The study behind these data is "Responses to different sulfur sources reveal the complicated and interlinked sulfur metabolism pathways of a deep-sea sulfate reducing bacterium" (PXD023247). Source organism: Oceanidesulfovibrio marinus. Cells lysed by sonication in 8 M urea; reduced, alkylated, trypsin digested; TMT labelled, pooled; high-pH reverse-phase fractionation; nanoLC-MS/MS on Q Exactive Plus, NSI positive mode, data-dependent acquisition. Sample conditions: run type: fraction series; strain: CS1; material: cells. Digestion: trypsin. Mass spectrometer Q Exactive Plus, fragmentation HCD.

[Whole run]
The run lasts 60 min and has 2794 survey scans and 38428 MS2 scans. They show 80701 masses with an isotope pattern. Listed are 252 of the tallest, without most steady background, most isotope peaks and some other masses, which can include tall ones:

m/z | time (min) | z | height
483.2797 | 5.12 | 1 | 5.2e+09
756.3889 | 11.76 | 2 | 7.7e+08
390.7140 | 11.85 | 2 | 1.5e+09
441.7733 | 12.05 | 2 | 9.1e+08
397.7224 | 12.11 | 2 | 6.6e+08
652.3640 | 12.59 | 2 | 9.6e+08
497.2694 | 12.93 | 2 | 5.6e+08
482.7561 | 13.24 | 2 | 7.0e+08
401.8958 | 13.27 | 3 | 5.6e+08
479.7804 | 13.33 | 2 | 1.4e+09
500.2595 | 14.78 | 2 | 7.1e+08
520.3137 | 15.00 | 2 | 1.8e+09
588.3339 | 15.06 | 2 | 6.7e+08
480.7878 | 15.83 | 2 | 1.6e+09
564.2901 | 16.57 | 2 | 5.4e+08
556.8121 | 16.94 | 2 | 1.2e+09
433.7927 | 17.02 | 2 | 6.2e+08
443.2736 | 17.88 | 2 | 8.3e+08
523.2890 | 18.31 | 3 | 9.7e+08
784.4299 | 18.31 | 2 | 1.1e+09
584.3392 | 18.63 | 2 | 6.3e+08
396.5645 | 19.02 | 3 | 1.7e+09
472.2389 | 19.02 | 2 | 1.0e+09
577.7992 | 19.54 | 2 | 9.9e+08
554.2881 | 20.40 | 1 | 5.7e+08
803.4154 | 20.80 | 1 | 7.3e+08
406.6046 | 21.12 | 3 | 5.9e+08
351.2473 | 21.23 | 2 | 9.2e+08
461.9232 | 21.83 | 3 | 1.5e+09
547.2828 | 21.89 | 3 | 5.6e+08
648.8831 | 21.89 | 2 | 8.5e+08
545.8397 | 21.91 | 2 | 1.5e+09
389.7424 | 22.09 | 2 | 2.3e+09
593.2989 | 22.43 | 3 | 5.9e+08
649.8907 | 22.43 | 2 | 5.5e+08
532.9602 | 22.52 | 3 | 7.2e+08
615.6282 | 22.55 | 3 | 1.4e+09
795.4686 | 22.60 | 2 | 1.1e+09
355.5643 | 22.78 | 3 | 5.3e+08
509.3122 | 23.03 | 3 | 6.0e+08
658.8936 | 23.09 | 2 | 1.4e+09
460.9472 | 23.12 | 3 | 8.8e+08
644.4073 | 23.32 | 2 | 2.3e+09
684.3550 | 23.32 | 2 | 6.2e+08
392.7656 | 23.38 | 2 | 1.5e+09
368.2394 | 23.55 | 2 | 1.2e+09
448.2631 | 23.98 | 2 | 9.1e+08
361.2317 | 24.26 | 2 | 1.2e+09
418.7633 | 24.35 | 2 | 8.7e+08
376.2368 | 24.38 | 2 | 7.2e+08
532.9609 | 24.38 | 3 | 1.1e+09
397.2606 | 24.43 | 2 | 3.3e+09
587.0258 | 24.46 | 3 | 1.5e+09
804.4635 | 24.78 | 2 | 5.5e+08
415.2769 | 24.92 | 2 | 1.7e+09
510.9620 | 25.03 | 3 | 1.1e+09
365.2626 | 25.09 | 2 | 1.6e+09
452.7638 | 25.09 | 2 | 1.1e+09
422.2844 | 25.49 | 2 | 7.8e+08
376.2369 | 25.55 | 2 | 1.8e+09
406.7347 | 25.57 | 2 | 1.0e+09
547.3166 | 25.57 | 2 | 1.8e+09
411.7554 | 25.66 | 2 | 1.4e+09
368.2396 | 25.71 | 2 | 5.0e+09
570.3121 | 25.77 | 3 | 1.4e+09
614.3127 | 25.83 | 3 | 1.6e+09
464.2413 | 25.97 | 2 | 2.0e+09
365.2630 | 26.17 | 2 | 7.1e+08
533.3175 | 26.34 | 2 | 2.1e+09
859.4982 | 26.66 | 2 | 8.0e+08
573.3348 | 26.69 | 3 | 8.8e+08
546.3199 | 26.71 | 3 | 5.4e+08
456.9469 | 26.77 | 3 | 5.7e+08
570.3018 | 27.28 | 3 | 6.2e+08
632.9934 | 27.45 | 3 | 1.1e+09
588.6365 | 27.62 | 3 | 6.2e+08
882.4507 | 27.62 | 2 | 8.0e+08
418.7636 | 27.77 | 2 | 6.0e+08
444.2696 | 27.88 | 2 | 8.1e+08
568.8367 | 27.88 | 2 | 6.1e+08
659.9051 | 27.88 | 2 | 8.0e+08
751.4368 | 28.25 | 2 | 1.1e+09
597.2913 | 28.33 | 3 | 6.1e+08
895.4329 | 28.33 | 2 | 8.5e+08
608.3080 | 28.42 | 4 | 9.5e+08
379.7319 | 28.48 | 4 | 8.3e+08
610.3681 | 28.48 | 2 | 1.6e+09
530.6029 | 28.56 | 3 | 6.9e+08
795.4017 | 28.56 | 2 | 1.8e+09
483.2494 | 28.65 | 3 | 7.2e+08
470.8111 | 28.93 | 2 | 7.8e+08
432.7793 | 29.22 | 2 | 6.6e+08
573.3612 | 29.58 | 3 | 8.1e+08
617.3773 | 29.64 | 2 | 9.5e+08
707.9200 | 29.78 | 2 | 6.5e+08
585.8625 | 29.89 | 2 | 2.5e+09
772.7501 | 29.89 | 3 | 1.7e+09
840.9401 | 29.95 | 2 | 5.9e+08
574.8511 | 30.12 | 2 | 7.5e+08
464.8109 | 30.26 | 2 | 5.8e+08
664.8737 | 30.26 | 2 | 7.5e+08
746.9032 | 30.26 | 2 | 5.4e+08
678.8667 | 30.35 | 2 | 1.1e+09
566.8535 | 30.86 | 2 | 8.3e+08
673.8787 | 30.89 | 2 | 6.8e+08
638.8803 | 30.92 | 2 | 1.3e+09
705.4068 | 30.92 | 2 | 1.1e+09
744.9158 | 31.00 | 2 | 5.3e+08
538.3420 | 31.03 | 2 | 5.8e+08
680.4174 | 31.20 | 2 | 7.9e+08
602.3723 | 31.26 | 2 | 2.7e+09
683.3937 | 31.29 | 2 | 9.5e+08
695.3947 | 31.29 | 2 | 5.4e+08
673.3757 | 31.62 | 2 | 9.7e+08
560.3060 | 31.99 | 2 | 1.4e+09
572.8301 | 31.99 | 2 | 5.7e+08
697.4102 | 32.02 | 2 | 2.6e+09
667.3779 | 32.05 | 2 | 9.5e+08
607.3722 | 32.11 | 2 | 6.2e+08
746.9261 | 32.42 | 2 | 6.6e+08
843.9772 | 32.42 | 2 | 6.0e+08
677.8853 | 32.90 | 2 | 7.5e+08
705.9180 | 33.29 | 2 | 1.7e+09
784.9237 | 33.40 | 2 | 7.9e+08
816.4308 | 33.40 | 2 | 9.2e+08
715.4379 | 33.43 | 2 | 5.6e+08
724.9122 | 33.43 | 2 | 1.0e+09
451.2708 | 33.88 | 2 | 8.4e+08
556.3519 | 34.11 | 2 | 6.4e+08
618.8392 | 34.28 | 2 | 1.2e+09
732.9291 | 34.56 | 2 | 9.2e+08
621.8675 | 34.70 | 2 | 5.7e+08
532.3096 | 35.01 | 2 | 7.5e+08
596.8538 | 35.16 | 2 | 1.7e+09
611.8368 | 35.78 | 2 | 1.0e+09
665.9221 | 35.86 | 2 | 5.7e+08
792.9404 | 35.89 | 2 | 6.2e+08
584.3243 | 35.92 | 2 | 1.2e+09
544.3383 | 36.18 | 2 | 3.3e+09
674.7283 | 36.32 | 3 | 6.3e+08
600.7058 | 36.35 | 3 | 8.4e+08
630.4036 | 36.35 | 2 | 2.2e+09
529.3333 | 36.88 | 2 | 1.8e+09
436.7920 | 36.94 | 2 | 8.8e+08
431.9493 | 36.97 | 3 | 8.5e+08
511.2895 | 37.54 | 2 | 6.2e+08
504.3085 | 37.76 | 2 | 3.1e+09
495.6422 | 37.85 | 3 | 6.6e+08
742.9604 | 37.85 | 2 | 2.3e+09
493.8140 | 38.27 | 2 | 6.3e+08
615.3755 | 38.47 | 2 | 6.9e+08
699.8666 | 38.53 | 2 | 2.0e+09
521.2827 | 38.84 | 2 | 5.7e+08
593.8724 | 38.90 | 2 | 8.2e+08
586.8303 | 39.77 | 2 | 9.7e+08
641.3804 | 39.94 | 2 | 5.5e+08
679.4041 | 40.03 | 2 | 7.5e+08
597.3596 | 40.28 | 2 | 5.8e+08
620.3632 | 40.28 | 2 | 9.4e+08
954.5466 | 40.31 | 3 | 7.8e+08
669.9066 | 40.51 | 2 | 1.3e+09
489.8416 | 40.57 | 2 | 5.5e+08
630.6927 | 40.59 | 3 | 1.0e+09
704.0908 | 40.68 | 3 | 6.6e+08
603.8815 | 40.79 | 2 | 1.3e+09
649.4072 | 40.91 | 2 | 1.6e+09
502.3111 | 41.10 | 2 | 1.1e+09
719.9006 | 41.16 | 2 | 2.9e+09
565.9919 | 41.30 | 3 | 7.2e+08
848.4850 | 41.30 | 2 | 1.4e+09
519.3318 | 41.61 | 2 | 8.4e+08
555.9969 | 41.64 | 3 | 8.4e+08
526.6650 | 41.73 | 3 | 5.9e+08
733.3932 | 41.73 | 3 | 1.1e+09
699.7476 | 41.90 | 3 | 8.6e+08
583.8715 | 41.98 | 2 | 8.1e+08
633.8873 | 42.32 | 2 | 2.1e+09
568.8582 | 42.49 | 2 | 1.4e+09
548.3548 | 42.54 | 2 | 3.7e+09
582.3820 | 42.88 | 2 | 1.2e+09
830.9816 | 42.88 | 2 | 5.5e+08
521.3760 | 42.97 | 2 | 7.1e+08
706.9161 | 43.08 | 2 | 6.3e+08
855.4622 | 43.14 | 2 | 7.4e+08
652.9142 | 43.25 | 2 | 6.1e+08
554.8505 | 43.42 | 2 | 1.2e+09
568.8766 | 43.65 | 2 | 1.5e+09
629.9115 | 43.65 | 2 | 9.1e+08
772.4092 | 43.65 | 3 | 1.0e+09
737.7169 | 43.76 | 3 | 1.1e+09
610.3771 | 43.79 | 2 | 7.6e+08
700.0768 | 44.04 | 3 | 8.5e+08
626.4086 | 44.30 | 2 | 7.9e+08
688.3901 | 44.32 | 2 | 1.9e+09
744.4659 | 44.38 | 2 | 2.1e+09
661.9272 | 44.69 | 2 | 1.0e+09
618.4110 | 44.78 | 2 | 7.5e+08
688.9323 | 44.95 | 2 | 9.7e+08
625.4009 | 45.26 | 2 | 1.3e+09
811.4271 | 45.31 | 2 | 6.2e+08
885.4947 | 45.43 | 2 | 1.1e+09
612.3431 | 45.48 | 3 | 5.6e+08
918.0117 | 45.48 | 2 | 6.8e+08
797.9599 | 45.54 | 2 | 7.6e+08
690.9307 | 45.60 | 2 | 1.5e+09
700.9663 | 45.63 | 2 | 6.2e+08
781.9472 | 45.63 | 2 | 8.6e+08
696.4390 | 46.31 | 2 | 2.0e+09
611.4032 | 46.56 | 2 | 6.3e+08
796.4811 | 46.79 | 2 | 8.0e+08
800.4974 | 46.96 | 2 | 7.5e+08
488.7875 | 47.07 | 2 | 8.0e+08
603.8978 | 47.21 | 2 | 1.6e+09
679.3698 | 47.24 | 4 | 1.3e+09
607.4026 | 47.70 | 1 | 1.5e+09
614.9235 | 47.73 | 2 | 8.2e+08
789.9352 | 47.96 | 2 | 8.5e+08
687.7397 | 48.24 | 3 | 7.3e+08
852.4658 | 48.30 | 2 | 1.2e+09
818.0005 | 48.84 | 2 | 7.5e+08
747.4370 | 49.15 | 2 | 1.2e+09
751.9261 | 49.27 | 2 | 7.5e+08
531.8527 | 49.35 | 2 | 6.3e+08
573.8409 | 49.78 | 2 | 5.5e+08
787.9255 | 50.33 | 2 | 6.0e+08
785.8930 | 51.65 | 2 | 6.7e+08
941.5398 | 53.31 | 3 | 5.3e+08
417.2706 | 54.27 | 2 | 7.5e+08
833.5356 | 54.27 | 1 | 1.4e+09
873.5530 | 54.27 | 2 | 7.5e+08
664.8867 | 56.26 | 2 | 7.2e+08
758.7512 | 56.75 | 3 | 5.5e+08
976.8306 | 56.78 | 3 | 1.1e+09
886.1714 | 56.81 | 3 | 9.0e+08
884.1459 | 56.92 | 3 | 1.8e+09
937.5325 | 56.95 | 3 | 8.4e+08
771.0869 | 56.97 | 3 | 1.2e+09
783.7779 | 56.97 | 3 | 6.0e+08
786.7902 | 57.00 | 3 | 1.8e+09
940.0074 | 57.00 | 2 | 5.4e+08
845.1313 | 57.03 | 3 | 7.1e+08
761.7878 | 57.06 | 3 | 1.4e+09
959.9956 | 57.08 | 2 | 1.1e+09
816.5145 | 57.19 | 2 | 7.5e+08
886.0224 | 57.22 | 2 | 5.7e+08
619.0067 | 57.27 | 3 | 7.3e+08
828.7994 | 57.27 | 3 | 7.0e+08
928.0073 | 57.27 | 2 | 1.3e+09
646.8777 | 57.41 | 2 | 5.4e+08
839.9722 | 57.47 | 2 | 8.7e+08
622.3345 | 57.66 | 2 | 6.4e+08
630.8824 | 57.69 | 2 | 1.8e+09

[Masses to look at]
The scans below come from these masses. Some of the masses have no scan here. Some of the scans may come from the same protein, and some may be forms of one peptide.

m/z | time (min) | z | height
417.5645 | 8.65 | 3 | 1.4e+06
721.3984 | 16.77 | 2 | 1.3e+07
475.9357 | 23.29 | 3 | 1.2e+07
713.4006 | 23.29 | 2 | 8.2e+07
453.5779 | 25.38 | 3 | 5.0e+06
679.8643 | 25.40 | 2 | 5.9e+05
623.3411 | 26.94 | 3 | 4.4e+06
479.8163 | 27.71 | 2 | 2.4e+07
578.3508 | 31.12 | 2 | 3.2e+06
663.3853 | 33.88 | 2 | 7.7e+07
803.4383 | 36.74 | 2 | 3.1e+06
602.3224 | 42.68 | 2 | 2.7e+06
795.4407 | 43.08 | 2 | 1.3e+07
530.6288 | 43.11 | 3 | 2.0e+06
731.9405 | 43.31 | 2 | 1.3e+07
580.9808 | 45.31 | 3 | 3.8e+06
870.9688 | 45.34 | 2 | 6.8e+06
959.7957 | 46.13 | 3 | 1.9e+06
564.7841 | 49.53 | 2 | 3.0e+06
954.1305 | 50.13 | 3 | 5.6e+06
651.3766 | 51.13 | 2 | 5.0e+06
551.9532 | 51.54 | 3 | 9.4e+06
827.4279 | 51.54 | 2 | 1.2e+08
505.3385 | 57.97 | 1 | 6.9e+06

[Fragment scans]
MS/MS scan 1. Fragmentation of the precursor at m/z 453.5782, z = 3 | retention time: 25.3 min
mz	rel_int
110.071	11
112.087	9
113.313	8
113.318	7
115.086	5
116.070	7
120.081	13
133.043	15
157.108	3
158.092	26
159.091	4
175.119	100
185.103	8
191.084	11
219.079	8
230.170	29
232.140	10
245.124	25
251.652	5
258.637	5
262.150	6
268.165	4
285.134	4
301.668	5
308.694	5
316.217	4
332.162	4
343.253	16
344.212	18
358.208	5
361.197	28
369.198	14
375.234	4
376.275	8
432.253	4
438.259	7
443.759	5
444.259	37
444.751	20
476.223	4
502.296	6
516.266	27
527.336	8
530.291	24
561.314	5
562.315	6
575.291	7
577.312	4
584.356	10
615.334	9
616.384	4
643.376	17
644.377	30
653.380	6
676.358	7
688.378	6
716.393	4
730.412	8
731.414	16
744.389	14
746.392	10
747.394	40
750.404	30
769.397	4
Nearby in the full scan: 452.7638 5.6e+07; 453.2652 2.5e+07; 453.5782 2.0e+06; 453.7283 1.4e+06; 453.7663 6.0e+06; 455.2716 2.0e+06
Assignments:
H immonium 110.071
R-NH3 immonium 112.087
F immonium 120.081
C(cam) immonium 133.043
y1-H2O 157.108
y1-NH3 158.092
y1 175.119
y3 2+ 185.103
cleaved tag 230.170
y2 232.140
y4 2+ 258.637
b1 343.253
y3 369.198
y4 516.266
b3 527.336
b4 584.356
y5 615.334
a5 716.393
b5 744.389
Best hit: [+229.1629]-LPSGC[+57.0215]VFHGR
Probability correct: 99%
From: ABC transporter ATP-binding protein (DQK91_19535, A0A6P1ZB28)

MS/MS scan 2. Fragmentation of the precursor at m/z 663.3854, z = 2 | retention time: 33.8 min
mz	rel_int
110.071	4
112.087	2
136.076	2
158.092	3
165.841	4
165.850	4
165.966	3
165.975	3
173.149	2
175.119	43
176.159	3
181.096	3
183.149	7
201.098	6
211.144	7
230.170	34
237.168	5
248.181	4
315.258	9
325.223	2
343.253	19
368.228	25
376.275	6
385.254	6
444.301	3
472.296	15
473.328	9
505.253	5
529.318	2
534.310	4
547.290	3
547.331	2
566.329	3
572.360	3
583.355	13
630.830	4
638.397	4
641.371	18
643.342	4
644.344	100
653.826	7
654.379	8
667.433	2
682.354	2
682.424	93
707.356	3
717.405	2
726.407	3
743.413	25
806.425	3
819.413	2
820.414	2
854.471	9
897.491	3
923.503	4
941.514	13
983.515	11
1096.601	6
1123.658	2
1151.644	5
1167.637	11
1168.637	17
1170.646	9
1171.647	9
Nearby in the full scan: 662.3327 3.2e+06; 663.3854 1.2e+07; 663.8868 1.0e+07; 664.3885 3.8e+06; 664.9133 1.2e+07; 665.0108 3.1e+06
Assignments:
R-NH3 immonium 112.087
y1-NH3 158.092
y1 175.119
internal PI-CO 183.149
internal PI 211.144
cleaved tag 230.170
a1 315.258
b1 343.253
y3-NH3 368.228
y3 385.254
a2 444.301
b2 472.296
b3 529.318
y5-NH3 566.329
y5 583.355
b4 644.344
prec-H2O 2+ 654.379
y6 682.424
b5 743.413
y8 854.471
b7-H2O 923.503
b7 941.514
y9 983.515
a9 1123.658
b9 1151.644
Best hit: [+229.1629]-LEGDVPTPIR
Probability correct: 99%
From: ABC transporter ATP-binding protein (DQK91_19535, A0A6P1ZB28)

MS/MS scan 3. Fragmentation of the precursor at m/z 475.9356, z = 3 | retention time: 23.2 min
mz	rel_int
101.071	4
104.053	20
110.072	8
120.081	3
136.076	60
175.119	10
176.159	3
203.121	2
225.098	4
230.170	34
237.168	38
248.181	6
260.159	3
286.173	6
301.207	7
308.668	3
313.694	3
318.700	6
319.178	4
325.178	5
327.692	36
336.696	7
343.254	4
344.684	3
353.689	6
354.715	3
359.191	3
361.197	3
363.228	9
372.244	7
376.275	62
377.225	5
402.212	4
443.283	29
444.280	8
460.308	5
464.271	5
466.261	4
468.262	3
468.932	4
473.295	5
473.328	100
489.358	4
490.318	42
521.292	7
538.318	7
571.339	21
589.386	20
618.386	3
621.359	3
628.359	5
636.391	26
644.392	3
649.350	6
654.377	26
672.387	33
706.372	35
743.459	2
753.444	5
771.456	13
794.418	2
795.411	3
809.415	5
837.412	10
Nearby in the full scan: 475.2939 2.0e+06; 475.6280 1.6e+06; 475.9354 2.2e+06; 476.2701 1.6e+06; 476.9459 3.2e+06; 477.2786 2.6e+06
Assignments:
Q immonium 101.071
M immonium 104.053
Y immonium 136.076
cleaved tag 230.170
b1 301.207
y1 376.275
b2 464.271
y2-NH3 473.295
y2 490.318
b3 521.292
y3 589.386
a4 621.359
b4 649.350
b5 706.372
a6 809.415
b6 837.412
Best hit: [+229.1629]-AYGQGMVNK[+229.1629]
Probability correct: 99%
From: Oxidoreductase (DQK91_10765, A0A6P1ZH03)

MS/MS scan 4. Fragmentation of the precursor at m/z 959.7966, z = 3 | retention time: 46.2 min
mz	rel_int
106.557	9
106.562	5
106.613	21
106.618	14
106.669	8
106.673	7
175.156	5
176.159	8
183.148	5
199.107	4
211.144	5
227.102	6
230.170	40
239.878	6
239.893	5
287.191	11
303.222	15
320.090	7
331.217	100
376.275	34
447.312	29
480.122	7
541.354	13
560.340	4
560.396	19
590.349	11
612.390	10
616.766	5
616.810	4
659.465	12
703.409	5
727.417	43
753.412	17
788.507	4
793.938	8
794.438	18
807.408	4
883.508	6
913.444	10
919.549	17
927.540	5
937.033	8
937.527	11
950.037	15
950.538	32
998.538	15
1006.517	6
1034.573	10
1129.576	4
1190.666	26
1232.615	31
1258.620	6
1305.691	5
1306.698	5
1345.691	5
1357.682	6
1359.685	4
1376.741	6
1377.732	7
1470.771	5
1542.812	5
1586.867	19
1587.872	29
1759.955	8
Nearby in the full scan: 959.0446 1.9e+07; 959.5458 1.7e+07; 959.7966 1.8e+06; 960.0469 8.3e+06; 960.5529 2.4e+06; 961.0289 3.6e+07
Assignments:
cleaved tag 230.170
b4 590.349
y12 2+ 616.810
y7 703.409
b5 753.412
b6 913.444
y10 1006.517
y12 1232.615
y13 1345.691
Best hit: [+229.1629]-AAFAYC[+57.0215]GM[+15.9949]DAEVLPETSDASLSLGR selected as M+1
Probability correct: 90%
From: CoA protein activase (DQK91_20115, A0A6P1ZAP5)

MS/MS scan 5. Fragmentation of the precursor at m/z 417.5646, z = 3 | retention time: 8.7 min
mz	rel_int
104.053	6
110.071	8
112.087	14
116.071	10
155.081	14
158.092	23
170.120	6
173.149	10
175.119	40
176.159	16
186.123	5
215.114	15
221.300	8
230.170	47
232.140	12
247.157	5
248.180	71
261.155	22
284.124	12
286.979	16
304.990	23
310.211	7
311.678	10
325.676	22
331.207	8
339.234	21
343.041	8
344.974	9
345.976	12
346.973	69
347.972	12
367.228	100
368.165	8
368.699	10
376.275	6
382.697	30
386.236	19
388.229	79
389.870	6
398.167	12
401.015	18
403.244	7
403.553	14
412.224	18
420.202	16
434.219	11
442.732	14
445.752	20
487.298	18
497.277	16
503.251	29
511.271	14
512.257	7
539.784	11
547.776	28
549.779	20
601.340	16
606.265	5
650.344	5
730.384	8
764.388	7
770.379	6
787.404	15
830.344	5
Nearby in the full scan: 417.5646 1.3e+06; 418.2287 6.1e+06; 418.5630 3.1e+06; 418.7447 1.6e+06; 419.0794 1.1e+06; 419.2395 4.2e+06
Assignments:
H immonium 110.071
R-NH3 immonium 112.087
internal PG 155.081
y1-NH3 158.092
y1 175.119
y2-NH3 215.114
cleaved tag 230.170
y2 232.140
b3 2+ 261.155
internal PGE 284.124
b4 2+ 325.676
y3 331.207
a1 339.234
b1 367.228
b5 2+ 382.697
y4 388.229
internal PGEN 398.167
y9-NH3 2+ 434.219
y9 2+ 442.732
y5 487.298
y6 601.340
b4 650.344
y7 730.384
b5 764.388
y8-NH3 770.379
y8 787.404
Best hit: [+229.1629]-HPGENVGVGR
Probability correct: 99%
From: Large ribosomal subunit protein bL27 (rpmA, A0A6P1ZJZ6)

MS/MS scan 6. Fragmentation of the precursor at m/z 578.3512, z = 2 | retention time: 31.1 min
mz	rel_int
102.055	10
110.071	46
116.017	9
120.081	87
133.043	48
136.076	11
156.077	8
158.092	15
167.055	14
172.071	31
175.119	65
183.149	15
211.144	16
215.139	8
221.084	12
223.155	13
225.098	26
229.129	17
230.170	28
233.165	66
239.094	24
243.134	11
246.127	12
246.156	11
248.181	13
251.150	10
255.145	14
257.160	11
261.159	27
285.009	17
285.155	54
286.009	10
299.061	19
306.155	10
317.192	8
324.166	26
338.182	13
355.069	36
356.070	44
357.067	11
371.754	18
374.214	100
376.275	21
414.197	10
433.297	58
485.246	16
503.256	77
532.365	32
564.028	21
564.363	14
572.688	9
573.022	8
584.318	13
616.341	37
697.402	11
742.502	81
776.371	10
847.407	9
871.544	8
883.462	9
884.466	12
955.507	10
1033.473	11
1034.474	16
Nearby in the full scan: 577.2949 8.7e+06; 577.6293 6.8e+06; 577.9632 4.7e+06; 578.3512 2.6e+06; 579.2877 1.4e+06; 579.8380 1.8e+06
Assignments:
E immonium 102.055
b2 172.071
cleaved tag 230.170
a3 257.160
b3 285.155
y5 2+ 371.754
y1 376.275
b4 414.197
y2 433.297
y3 532.365
y5 742.502
y6 871.544
Best hit: NGLEPLVGK[+229.1629]
Probability correct: 99%
From: CoA protein activase (DQK91_20115, A0A6P1ZAP5)

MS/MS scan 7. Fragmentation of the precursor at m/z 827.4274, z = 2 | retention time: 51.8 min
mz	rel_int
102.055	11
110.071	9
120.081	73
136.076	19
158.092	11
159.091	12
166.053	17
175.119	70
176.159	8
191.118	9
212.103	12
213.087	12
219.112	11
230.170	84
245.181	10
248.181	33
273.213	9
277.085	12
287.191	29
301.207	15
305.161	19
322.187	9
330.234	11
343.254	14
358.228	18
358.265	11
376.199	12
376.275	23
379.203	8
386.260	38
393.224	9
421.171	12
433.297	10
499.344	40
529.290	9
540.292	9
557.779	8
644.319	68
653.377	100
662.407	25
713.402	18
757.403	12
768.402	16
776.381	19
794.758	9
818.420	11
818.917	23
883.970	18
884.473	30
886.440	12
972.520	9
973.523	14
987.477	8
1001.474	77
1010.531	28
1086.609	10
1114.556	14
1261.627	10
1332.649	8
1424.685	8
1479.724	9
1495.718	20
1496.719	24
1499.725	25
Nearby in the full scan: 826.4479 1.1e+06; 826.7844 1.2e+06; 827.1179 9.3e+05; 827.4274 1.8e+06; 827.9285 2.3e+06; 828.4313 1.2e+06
Assignments:
E immonium 102.055
F immonium 120.081
y1-NH3 158.092
y1 175.119
internal FA-CO 191.118
internal FA 219.112
cleaved tag 230.170
b1 287.191
y2-NH3 305.161
y2 322.187
a2 330.234
b2 358.228
y3-NH3 376.199
y3 393.224
b4 529.290
y4 540.292
b5 644.319
y5 653.377
b6 757.403
y6 768.402
prec-H2O 2+ 818.420
prec-NH3 2+ 818.917
b7 886.440
b8 1001.474
y8 1010.531
b9 1114.556
b10 1261.627
b12 1479.724
Best hit: [+229.1629]-GAGNDIEDLFAFR
Probability correct: 99%
From: CoA protein activase (DQK91_20115, A0A6P1ZAP5)

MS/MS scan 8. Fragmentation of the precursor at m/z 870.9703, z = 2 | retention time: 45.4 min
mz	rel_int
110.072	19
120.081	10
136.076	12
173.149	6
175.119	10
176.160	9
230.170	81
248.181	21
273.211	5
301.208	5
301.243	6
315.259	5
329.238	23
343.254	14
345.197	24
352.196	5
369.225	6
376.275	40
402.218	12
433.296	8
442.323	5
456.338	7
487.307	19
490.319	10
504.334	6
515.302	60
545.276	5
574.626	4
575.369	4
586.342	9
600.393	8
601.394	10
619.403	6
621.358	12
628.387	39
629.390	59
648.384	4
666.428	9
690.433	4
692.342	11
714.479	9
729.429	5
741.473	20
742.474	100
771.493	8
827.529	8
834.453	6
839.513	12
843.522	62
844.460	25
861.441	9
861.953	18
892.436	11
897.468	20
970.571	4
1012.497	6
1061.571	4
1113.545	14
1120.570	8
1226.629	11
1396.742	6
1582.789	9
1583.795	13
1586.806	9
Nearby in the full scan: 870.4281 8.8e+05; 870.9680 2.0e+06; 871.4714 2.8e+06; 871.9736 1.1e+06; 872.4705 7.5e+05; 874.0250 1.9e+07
Assignments:
F immonium 120.081
cleaved tag 230.170
b1 345.197
y1 376.275
b2 402.218
a3 487.307
y2 490.319
b3 515.302
a4 600.393
y3 621.358
b4 628.387
b5 729.429
b6 844.460
prec-H2O 2+ 861.953
y5 897.468
y6 1012.497
y7 1113.545
b8 1120.570
y8 1226.629
y10 1396.742
Best hit: [+229.1629]-DGIITDFEMNK[+229.1629]
Probability correct: 99%
From: CoA protein activase (DQK91_20115, A0A6P1ZAP5)

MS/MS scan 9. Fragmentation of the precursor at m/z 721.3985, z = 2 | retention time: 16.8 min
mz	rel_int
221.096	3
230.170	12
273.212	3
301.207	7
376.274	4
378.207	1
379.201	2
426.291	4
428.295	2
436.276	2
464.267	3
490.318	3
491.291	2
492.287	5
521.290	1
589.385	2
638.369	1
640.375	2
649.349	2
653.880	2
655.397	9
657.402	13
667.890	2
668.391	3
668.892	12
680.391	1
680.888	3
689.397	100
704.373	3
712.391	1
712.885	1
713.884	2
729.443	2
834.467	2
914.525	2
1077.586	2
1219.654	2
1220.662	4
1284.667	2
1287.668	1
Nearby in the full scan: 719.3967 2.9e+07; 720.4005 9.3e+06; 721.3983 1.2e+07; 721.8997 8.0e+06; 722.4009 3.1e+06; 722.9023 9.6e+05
Against scan 3, this peptide measures about 16.00 Da heavier. Shared peaks include scan 3's b1, b2, b3, b4, y1, y2 and y3.
Assignments:
cleaved tag 230.170
a1 273.212
b1 301.207
y1 376.274
a2 436.276
b2 464.267
y2 490.318
b3 521.290
y3 589.385
b4 649.349
prec-CH4SO 2+ 689.397
prec-H2O 2+ 712.391
prec-NH3 2+ 712.885
y5-CH4SO 729.443
y7-CH4SO 914.525
y8-CH4SO 1077.586
Best hit: [+229.1629]-AYGQGM[+15.9949]VNK[+229.1629]
Probability correct: 90%
From: Oxidoreductase (DQK91_10765, A0A6P1ZH03)

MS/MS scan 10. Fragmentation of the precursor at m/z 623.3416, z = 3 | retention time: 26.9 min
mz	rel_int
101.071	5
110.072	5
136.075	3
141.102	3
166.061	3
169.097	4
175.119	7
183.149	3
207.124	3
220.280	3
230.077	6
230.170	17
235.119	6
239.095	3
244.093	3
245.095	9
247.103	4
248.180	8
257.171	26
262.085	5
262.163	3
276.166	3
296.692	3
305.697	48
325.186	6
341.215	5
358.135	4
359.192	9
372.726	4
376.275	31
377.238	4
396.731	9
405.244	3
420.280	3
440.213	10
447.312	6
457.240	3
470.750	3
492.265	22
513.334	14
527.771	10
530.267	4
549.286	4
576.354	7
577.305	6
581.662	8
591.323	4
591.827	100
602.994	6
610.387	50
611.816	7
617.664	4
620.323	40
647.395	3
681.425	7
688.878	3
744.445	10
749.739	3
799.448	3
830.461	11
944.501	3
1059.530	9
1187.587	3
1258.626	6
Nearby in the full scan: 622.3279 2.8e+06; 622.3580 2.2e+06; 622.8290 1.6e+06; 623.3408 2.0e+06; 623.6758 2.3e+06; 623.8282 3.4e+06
Assignments:
Q immonium 101.071
H immonium 110.072
internal AP-CO 141.102
internal AP 169.097
internal PH-CO 207.124
internal ND 230.077
cleaved tag 230.170
internal PH 235.119
internal DQ 244.093
y2 2+ 257.171
y3 2+ 305.697
internal PIN 325.186
y4 2+ 341.215
internal NDQ 358.135
y1 376.275
b1 377.238
y5-NH3 2+ 396.731
y5 2+ 405.244
internal PIND 440.213
b2 492.265
y2 513.334
b3 549.286
y3 610.387
prec-NH3 3+ 617.664
b4 620.323
y4 681.425
y11 2+ 688.878
b6 830.461
b7 944.501
b8 1059.530
b9 1187.587
b10 1258.626
Best hit: [+229.1629]-FN[+0.9840]GAPINDQAPHK[+229.1629]
Probability correct: 99%
From: ABC transporter ATP-binding protein (livG, A0A6P1ZK91)

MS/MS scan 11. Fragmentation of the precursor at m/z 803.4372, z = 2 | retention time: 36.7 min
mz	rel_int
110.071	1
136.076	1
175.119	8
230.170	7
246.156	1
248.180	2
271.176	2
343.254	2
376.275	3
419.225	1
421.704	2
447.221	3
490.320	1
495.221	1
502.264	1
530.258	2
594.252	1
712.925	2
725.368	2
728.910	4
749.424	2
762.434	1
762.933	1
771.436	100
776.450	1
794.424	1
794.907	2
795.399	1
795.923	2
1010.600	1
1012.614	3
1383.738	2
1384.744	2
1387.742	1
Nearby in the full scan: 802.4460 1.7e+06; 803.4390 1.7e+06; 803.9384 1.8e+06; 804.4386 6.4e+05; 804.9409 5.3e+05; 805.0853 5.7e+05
Assignments:
y1 175.119
cleaved tag 230.170
y2-NH3 271.176
a2 419.225
b2 447.221
b3-CH4SO 530.258
b3 594.252
prec-CH4SO 2+ 771.436
prec-H2O 2+ 794.424
y10 1012.614
Best hit: [+229.1629]-GC[+57.0215]M[+15.9949]PGTVVTGILR
Probability correct: 60%
From: CoA protein activase (DQK91_20115, A0A6P1ZAP5), if the peptide is right

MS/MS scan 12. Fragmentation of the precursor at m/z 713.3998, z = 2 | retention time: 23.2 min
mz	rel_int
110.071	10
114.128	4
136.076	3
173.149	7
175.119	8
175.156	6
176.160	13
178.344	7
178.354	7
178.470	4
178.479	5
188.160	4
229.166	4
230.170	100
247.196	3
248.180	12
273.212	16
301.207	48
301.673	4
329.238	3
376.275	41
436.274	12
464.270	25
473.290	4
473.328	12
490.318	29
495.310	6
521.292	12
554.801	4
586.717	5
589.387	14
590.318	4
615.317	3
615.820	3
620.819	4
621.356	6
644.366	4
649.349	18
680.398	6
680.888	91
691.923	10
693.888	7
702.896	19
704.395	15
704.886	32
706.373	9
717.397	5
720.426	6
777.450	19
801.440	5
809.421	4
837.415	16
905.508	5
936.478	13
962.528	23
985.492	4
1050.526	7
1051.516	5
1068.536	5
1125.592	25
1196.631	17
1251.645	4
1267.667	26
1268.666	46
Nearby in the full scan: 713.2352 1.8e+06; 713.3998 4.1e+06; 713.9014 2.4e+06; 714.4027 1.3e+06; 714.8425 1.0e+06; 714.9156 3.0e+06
The same neutral mass as scan 3, at another charge and at about the same time. Recurring here: that scan's b2, b3, b4, b5, b6, y1, y2 and y3.
Assignments:
Y immonium 136.076
cleaved tag 230.170
a1 273.212
b1 301.207
y1 376.275
a2 436.274
b2 464.270
y2-NH3 473.290
y2 490.318
b3 521.292
y3 589.387
a4 621.356
b4 649.349
prec-H2O 2+ 704.395
prec-NH3 2+ 704.886
b5 706.373
y4 720.426
y5 777.450
a6 809.421
b6 837.415
y6 905.508
b7 936.478
y7 962.528
b8 1050.526
y8 1125.592
Best hit: [+229.1629]-AYGQGMVNK[+229.1629]
Probability correct: 99%
From: Oxidoreductase (DQK91_10765, A0A6P1ZH03)

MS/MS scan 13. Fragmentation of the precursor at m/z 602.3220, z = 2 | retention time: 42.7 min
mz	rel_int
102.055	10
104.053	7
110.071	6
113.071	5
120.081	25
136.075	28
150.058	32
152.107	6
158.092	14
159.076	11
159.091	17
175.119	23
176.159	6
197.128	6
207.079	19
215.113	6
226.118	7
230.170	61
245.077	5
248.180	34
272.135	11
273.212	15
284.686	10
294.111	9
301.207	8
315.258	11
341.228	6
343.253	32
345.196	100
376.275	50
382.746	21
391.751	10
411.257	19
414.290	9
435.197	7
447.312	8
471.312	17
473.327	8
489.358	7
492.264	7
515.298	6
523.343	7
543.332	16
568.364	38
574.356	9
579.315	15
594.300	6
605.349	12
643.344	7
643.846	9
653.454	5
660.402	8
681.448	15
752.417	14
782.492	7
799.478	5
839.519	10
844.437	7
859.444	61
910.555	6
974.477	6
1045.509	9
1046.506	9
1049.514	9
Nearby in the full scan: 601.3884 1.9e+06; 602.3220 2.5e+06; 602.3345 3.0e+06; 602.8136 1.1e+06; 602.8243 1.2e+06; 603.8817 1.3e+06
Assignments:
F immonium 120.081
Y immonium 136.075
y1-NH3 158.092
y1 175.119
y2-NH3 215.113
cleaved tag 230.170
y3-NH3 272.135
b1 345.196
y4-NH3 435.197
b2 492.264
b3 605.349
b4 752.417
y7 859.444
Best hit: [+229.1629]-N[+0.9840]FLFYGGR
Probability correct: 99%
From: CoA protein activase (DQK91_20115, A0A6P1ZAP5)

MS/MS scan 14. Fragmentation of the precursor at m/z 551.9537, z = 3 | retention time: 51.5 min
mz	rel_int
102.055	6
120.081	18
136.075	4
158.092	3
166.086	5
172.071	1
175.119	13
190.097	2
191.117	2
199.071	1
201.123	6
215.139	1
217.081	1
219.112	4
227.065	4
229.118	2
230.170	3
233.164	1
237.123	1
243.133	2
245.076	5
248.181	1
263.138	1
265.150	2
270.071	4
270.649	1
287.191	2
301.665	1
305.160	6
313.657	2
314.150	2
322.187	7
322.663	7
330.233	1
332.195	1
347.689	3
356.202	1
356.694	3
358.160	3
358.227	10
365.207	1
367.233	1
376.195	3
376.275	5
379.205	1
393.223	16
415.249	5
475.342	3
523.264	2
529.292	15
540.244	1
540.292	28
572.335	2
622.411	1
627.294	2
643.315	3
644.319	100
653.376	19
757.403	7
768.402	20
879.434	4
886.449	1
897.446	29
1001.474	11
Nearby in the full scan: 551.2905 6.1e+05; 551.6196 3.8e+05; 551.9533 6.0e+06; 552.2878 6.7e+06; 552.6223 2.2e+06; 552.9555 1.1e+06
The same neutral mass as scan 7, in a different charge state and at about the same time. The peaks in common include scan 7's b7, b8, y1, y2, y3, y4, y5 and y6.
Assignments:
E immonium 102.055
F immonium 120.081
y1-NH3 158.092
internal GN 172.071
y1 175.119
internal FA-CO 191.117
internal DI-CO 201.123
internal IE-CO 215.139
internal ED-CO 217.081
internal FA 219.112
internal ED-H2O 227.065
internal DI 229.118
cleaved tag 230.170
internal IE 243.133
internal ED 245.076
y4 2+ 270.649
b1 287.191
y2-NH3 305.160
y2 322.187
a2 330.233
internal LFA 332.195
internal DIE 358.160
b2 358.227
y3-NH3 376.195
y3 393.223
b3 415.249
y4-NH3 523.264
b4 529.292
y4 540.292
b5-NH3 627.294
b5 644.319
y5 653.376
b6 757.403
y6 768.402
y7-H2O 879.434
b7 886.449
y7 897.446
b8 1001.474
Best hit: [+229.1629]-GAGNDIEDLFAFR
Probability correct: 99%
From: CoA protein activase (DQK91_20115, A0A6P1ZAP5)

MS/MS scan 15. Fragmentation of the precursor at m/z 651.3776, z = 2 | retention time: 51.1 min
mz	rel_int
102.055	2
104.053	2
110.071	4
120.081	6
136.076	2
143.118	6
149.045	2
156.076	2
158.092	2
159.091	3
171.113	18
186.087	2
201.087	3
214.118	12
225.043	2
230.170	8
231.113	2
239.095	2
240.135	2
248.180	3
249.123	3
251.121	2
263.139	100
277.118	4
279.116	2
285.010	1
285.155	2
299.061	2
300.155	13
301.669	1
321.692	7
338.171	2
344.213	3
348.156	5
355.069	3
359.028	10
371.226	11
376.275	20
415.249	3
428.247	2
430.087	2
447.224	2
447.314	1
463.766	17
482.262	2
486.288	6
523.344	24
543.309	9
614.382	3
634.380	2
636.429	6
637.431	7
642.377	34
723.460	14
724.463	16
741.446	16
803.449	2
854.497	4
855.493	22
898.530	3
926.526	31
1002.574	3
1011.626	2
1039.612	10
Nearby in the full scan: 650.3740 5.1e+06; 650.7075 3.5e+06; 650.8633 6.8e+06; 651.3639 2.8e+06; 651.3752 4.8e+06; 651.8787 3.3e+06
Assignments:
F immonium 120.081
internal NA-CO 158.092
internal NA 186.087
internal VN 214.118
cleaved tag 230.170
y2 263.139
internal VNA 285.155
b1 344.213
b2 415.249
b3 486.288
b4 543.309
a5 614.382
b5 642.377
b6 741.446
b7 855.493
a8 898.530
b8 926.526
b9 1039.612
Best hit: [+229.1629]-NAAGVVNAIPF
Probability correct: 99%
From: CoA protein activase (DQK91_20115, A0A6P1ZAP5)

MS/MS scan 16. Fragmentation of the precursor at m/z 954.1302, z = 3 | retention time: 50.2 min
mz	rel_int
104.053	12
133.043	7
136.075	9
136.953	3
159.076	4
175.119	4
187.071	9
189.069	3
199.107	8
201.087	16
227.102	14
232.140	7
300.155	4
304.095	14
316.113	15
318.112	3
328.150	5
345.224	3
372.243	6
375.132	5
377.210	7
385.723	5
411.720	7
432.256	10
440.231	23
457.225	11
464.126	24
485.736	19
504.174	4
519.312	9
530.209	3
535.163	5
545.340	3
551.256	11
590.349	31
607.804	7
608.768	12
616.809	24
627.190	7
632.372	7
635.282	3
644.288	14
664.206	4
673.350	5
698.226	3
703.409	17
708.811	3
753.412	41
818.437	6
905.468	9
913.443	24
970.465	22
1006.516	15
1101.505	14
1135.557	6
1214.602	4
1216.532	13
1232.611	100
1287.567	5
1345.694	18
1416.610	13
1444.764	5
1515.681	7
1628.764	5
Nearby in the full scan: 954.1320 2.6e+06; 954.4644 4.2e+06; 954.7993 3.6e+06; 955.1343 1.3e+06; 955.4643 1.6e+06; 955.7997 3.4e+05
Assignments:
M immonium 104.053
C(cam) immonium 133.043
Y immonium 136.075
internal AS 159.076
y1 175.119
internal DA 187.071
internal GM 189.069
internal PE-CO 199.107
internal AE 201.087
internal PE 227.102
y2 232.140
internal AEV 300.155
internal GMD 304.095
internal DAE 316.113
internal MDA 318.112
internal PET 328.150
y3 345.224
b2 372.243
internal GMDA 375.132
y4 432.256
internal C[+57.0215]GMD 464.126
b3 519.312
internal PETSD 530.209
y5 545.340
b4 590.349
y12-H2O 2+ 607.804
y12 2+ 616.809
y6 632.372
y13 2+ 673.350
y7 703.409
b5 753.412
y8 818.437
y9 905.468
b6 913.443
b7 970.465
y10 1006.516
b8 1101.505
y11 1135.557
y12-H2O 1214.602
b9 1216.532
y12 1232.611
b10 1287.567
y13 1345.694
b11 1416.610
y14 1444.764
b12 1515.681
b13 1628.764
Best hit: [+229.1629]-AAFAYC[+57.0215]GMDAEVLPETSDASLSLGR
Probability correct: 99%
From: CoA protein activase (DQK91_20115, A0A6P1ZAP5)

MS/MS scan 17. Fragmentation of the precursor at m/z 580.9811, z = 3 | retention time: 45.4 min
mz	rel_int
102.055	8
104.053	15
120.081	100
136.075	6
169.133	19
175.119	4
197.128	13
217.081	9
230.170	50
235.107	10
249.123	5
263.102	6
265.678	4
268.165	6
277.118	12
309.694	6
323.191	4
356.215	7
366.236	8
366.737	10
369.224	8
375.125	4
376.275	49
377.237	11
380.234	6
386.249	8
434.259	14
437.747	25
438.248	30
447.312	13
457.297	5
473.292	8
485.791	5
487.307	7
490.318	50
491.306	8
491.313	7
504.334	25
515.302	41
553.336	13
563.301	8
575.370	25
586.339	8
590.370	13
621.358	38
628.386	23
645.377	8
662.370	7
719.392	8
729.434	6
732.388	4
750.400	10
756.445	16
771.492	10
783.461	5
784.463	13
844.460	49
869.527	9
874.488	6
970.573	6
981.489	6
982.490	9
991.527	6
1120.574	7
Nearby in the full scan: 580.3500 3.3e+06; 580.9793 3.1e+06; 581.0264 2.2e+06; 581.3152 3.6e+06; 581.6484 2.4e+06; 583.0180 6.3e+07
Same neutral mass as scan 8, at another charge and at about the same time. The peaks in common include that scan's b3, b4, b5, b6, b8, y1, y2 and y3.
Assignments:
E immonium 102.055
M immonium 104.053
F immonium 120.081
internal TD 217.081
cleaved tag 230.170
internal DF-CO 235.107
internal FE-CO 249.123
internal DF 263.102
internal FE 277.118
y1 376.275
y2-NH3 473.292
a3 487.307
y2 490.318
b3 515.302
y3 621.358
b4 628.386
b5 729.434
y4-H2O 732.388
y4 750.400
b6 844.460
b7 991.527
b8 1120.574
Best hit: [+229.1629]-DGIITDFEMNK[+229.1629]
Probability correct: 99%
From: CoA protein activase (DQK91_20115, A0A6P1ZAP5)

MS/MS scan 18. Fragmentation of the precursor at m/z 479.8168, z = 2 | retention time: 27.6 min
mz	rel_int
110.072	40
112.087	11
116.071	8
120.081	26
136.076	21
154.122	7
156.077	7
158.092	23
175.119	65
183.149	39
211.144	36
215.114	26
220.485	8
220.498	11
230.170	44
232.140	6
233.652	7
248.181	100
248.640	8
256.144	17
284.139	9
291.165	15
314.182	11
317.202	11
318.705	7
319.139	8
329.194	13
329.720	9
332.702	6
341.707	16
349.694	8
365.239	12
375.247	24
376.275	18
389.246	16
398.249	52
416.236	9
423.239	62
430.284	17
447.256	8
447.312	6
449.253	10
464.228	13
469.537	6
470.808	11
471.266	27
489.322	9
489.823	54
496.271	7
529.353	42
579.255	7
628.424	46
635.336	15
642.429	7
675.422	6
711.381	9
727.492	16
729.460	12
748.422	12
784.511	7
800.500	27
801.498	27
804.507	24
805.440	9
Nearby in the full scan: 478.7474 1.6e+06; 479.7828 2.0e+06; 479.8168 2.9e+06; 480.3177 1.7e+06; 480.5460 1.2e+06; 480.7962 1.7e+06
Assignments:
R-NH3 immonium 112.087
y1-NH3 158.092
y1 175.119
y2-NH3 215.114
cleaved tag 230.170
y2 232.140
y3-NH3 314.182
b1 317.202
b2 430.284
prec-H2O 2+ 470.808
b3 529.353
b4 628.424
y6 642.429
b5 727.492
b6 784.511
Best hit: [+229.1629]-SLVVVGR
Probability correct: 98%
From: CoA protein activase (DQK91_20115, A0A6P1ZAP5)

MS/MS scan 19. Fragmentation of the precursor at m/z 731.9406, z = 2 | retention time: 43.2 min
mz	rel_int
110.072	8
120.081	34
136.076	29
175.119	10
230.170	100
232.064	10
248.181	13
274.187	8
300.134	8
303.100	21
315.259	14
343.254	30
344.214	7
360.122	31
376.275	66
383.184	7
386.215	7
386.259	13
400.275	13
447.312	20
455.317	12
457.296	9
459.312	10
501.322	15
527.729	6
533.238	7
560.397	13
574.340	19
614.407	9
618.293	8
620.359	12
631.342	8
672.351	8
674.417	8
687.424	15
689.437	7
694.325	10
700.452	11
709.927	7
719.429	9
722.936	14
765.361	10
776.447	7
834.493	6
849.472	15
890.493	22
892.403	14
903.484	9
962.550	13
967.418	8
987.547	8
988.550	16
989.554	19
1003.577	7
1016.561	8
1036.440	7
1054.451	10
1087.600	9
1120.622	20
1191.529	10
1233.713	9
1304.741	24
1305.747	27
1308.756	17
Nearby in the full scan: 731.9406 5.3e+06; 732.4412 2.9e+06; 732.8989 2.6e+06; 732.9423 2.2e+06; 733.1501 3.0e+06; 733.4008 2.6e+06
Assignments:
cleaved tag 230.170
a1 315.259
b1 343.254
y1 376.275
b2 400.275
y2 447.312
b3 501.322
y3 560.397
b4 614.407
y4 689.437
prec-H2O 2+ 722.936
y5 849.472
b6 903.484
y6 962.550
b7 1016.561
b8 1087.600
y8 1120.622
Best hit: [+229.1629]-LGTLC[+57.0215]ELAK[+229.1629]
Probability correct: 99%
From: ABC transporter ATP-binding protein (DQK91_19535, A0A6P1ZB28)

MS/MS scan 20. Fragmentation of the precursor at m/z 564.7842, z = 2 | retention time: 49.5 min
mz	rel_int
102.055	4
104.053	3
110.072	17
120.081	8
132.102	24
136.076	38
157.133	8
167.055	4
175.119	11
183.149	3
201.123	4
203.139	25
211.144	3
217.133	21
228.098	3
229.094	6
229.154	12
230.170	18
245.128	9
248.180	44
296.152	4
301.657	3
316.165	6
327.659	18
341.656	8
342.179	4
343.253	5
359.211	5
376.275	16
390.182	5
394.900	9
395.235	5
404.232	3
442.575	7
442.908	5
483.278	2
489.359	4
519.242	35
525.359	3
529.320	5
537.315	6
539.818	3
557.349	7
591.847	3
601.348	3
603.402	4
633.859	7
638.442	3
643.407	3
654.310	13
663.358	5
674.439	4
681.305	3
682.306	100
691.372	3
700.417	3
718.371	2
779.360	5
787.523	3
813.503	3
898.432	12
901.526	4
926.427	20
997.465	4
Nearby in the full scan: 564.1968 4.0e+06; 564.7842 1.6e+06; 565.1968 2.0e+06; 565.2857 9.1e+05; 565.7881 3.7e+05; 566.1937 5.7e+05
Assignments:
E immonium 102.055
F immonium 120.081
y1 132.102
Y immonium 136.076
y2 203.139
internal PF-CO 217.133
cleaved tag 230.170
internal PF 245.128
internal PFA 316.165
b1 359.211
b2 519.242
a3 654.310
b3 682.306
b4 779.360
a5 898.432
b5 926.427
b6 997.465
Best hit: [+229.1629]-EC[+57.0215]YPFAL
Probability correct: 98%
From: CoA protein activase (DQK91_20115, A0A6P1ZAP5)

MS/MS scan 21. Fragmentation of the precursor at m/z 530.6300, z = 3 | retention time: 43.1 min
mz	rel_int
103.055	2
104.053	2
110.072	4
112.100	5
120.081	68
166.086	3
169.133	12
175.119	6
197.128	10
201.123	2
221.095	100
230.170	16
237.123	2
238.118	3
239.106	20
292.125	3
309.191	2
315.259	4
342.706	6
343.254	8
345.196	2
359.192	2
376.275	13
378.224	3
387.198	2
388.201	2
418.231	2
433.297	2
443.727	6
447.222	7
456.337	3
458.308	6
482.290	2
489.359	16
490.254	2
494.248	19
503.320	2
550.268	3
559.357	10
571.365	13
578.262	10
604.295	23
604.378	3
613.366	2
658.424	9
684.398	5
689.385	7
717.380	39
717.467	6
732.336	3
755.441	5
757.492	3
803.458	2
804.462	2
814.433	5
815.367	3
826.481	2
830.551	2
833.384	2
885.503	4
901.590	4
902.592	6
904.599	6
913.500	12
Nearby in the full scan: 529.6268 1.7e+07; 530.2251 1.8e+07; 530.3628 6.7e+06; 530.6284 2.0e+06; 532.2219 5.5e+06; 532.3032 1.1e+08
Assignments:
M immonium 104.053
y1 175.119
cleaved tag 230.170
b2 447.222
y4 458.308
a3 550.268
y5 559.357
b3 578.262
y6 658.424
b5 732.336
y7 757.492
b6-H2O 815.367
b6 833.384
Best hit: [+229.1629]-GC[+57.0215]MPGTVVTGILR
Probability correct: 90%
From: CoA protein activase (DQK91_20115, A0A6P1ZAP5)

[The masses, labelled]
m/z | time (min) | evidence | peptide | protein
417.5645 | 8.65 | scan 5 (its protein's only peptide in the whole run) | [+229.1629]-HPGENVGVGR | rpmA (rests on one peptide)
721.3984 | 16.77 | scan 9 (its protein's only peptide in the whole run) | [+229.1629]-AYGQGM[+15.9949]VNK[+229.1629] | Oxidoreductase (A0A6P1ZH03) (rests on one peptide)
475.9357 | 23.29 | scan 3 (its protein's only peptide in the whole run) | [+229.1629]-AYGQGMVNK[+229.1629] | Oxidoreductase (A0A6P1ZH03) (rests on one peptide)
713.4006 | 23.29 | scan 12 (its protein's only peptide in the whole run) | [+229.1629]-AYGQGMVNK[+229.1629] | Oxidoreductase (A0A6P1ZH03) (rests on one peptide)
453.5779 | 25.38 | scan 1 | [+229.1629]-LPSGC[+57.0215]VFHGR | ABC transporter ATP-binding protein (A0A6P1ZB28)
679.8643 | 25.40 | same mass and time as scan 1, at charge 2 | [+229.1629]-LPSGC[+57.0215]VFHGR | ABC transporter ATP-binding protein (A0A6P1ZB28)
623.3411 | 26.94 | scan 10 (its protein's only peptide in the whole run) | [+229.1629]-FN[+0.9840]GAPINDQAPHK[+229.1629] | livG (rests on one peptide)
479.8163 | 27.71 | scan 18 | [+229.1629]-SLVVVGR | CoA protein activase (A0A6P1ZAP5)
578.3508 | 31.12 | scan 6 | NGLEPLVGK[+229.1629] | CoA protein activase (A0A6P1ZAP5)
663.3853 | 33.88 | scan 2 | [+229.1629]-LEGDVPTPIR | ABC transporter ATP-binding protein (A0A6P1ZB28)
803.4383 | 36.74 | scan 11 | [+229.1629]-GC[+57.0215]M[+15.9949]PGTVVTGILR (uncertain) | CoA protein activase (A0A6P1ZAP5), if the peptide is right
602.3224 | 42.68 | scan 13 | [+229.1629]-N[+0.9840]FLFYGGR | CoA protein activase (A0A6P1ZAP5)
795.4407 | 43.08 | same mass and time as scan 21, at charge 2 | [+229.1629]-GC[+57.0215]MPGTVVTGILR | CoA protein activase (A0A6P1ZAP5)
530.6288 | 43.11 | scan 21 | [+229.1629]-GC[+57.0215]MPGTVVTGILR | CoA protein activase (A0A6P1ZAP5)
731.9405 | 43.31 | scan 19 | [+229.1629]-LGTLC[+57.0215]ELAK[+229.1629] | ABC transporter ATP-binding protein (A0A6P1ZB28)
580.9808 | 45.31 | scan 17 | [+229.1629]-DGIITDFEMNK[+229.1629] | CoA protein activase (A0A6P1ZAP5)
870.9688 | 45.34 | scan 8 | [+229.1629]-DGIITDFEMNK[+229.1629] | CoA protein activase (A0A6P1ZAP5)
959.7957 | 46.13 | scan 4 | [+229.1629]-AAFAYC[+57.0215]GM[+15.9949]DAEVLPETSDASLSLGR selected as M+1 | CoA protein activase (A0A6P1ZAP5)
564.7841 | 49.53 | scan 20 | [+229.1629]-EC[+57.0215]YPFAL | CoA protein activase (A0A6P1ZAP5)
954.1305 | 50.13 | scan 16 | [+229.1629]-AAFAYC[+57.0215]GMDAEVLPETSDASLSLGR | CoA protein activase (A0A6P1ZAP5)
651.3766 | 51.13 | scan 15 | [+229.1629]-NAAGVVNAIPF | CoA protein activase (A0A6P1ZAP5)
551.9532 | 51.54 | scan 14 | [+229.1629]-GAGNDIEDLFAFR | CoA protein activase (A0A6P1ZAP5)
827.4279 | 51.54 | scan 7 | [+229.1629]-GAGNDIEDLFAFR | CoA protein activase (A0A6P1ZAP5)
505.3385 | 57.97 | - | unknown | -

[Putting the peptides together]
- Scans 1, 2 and 19: 3 peptides of ABC transporter ATP-binding protein (DQK91_19535, A0A6P1ZB28). These scans cover residues 245-253 and 286-305 of its 345 residues.
- Scans 4, 6, 7, 8, 13, 14, 15, 16, 17, 18, 20 and 21: 9 peptides of CoA protein activase (DQK91_20115, A0A6P1ZAP5). These scans cover residues 286-294, 442-452, 633-640, 649-661, 876-882, 1054-1078, 1085-1091 and 1366-1389 of its 1433 residues. Scan 11 may belong here too.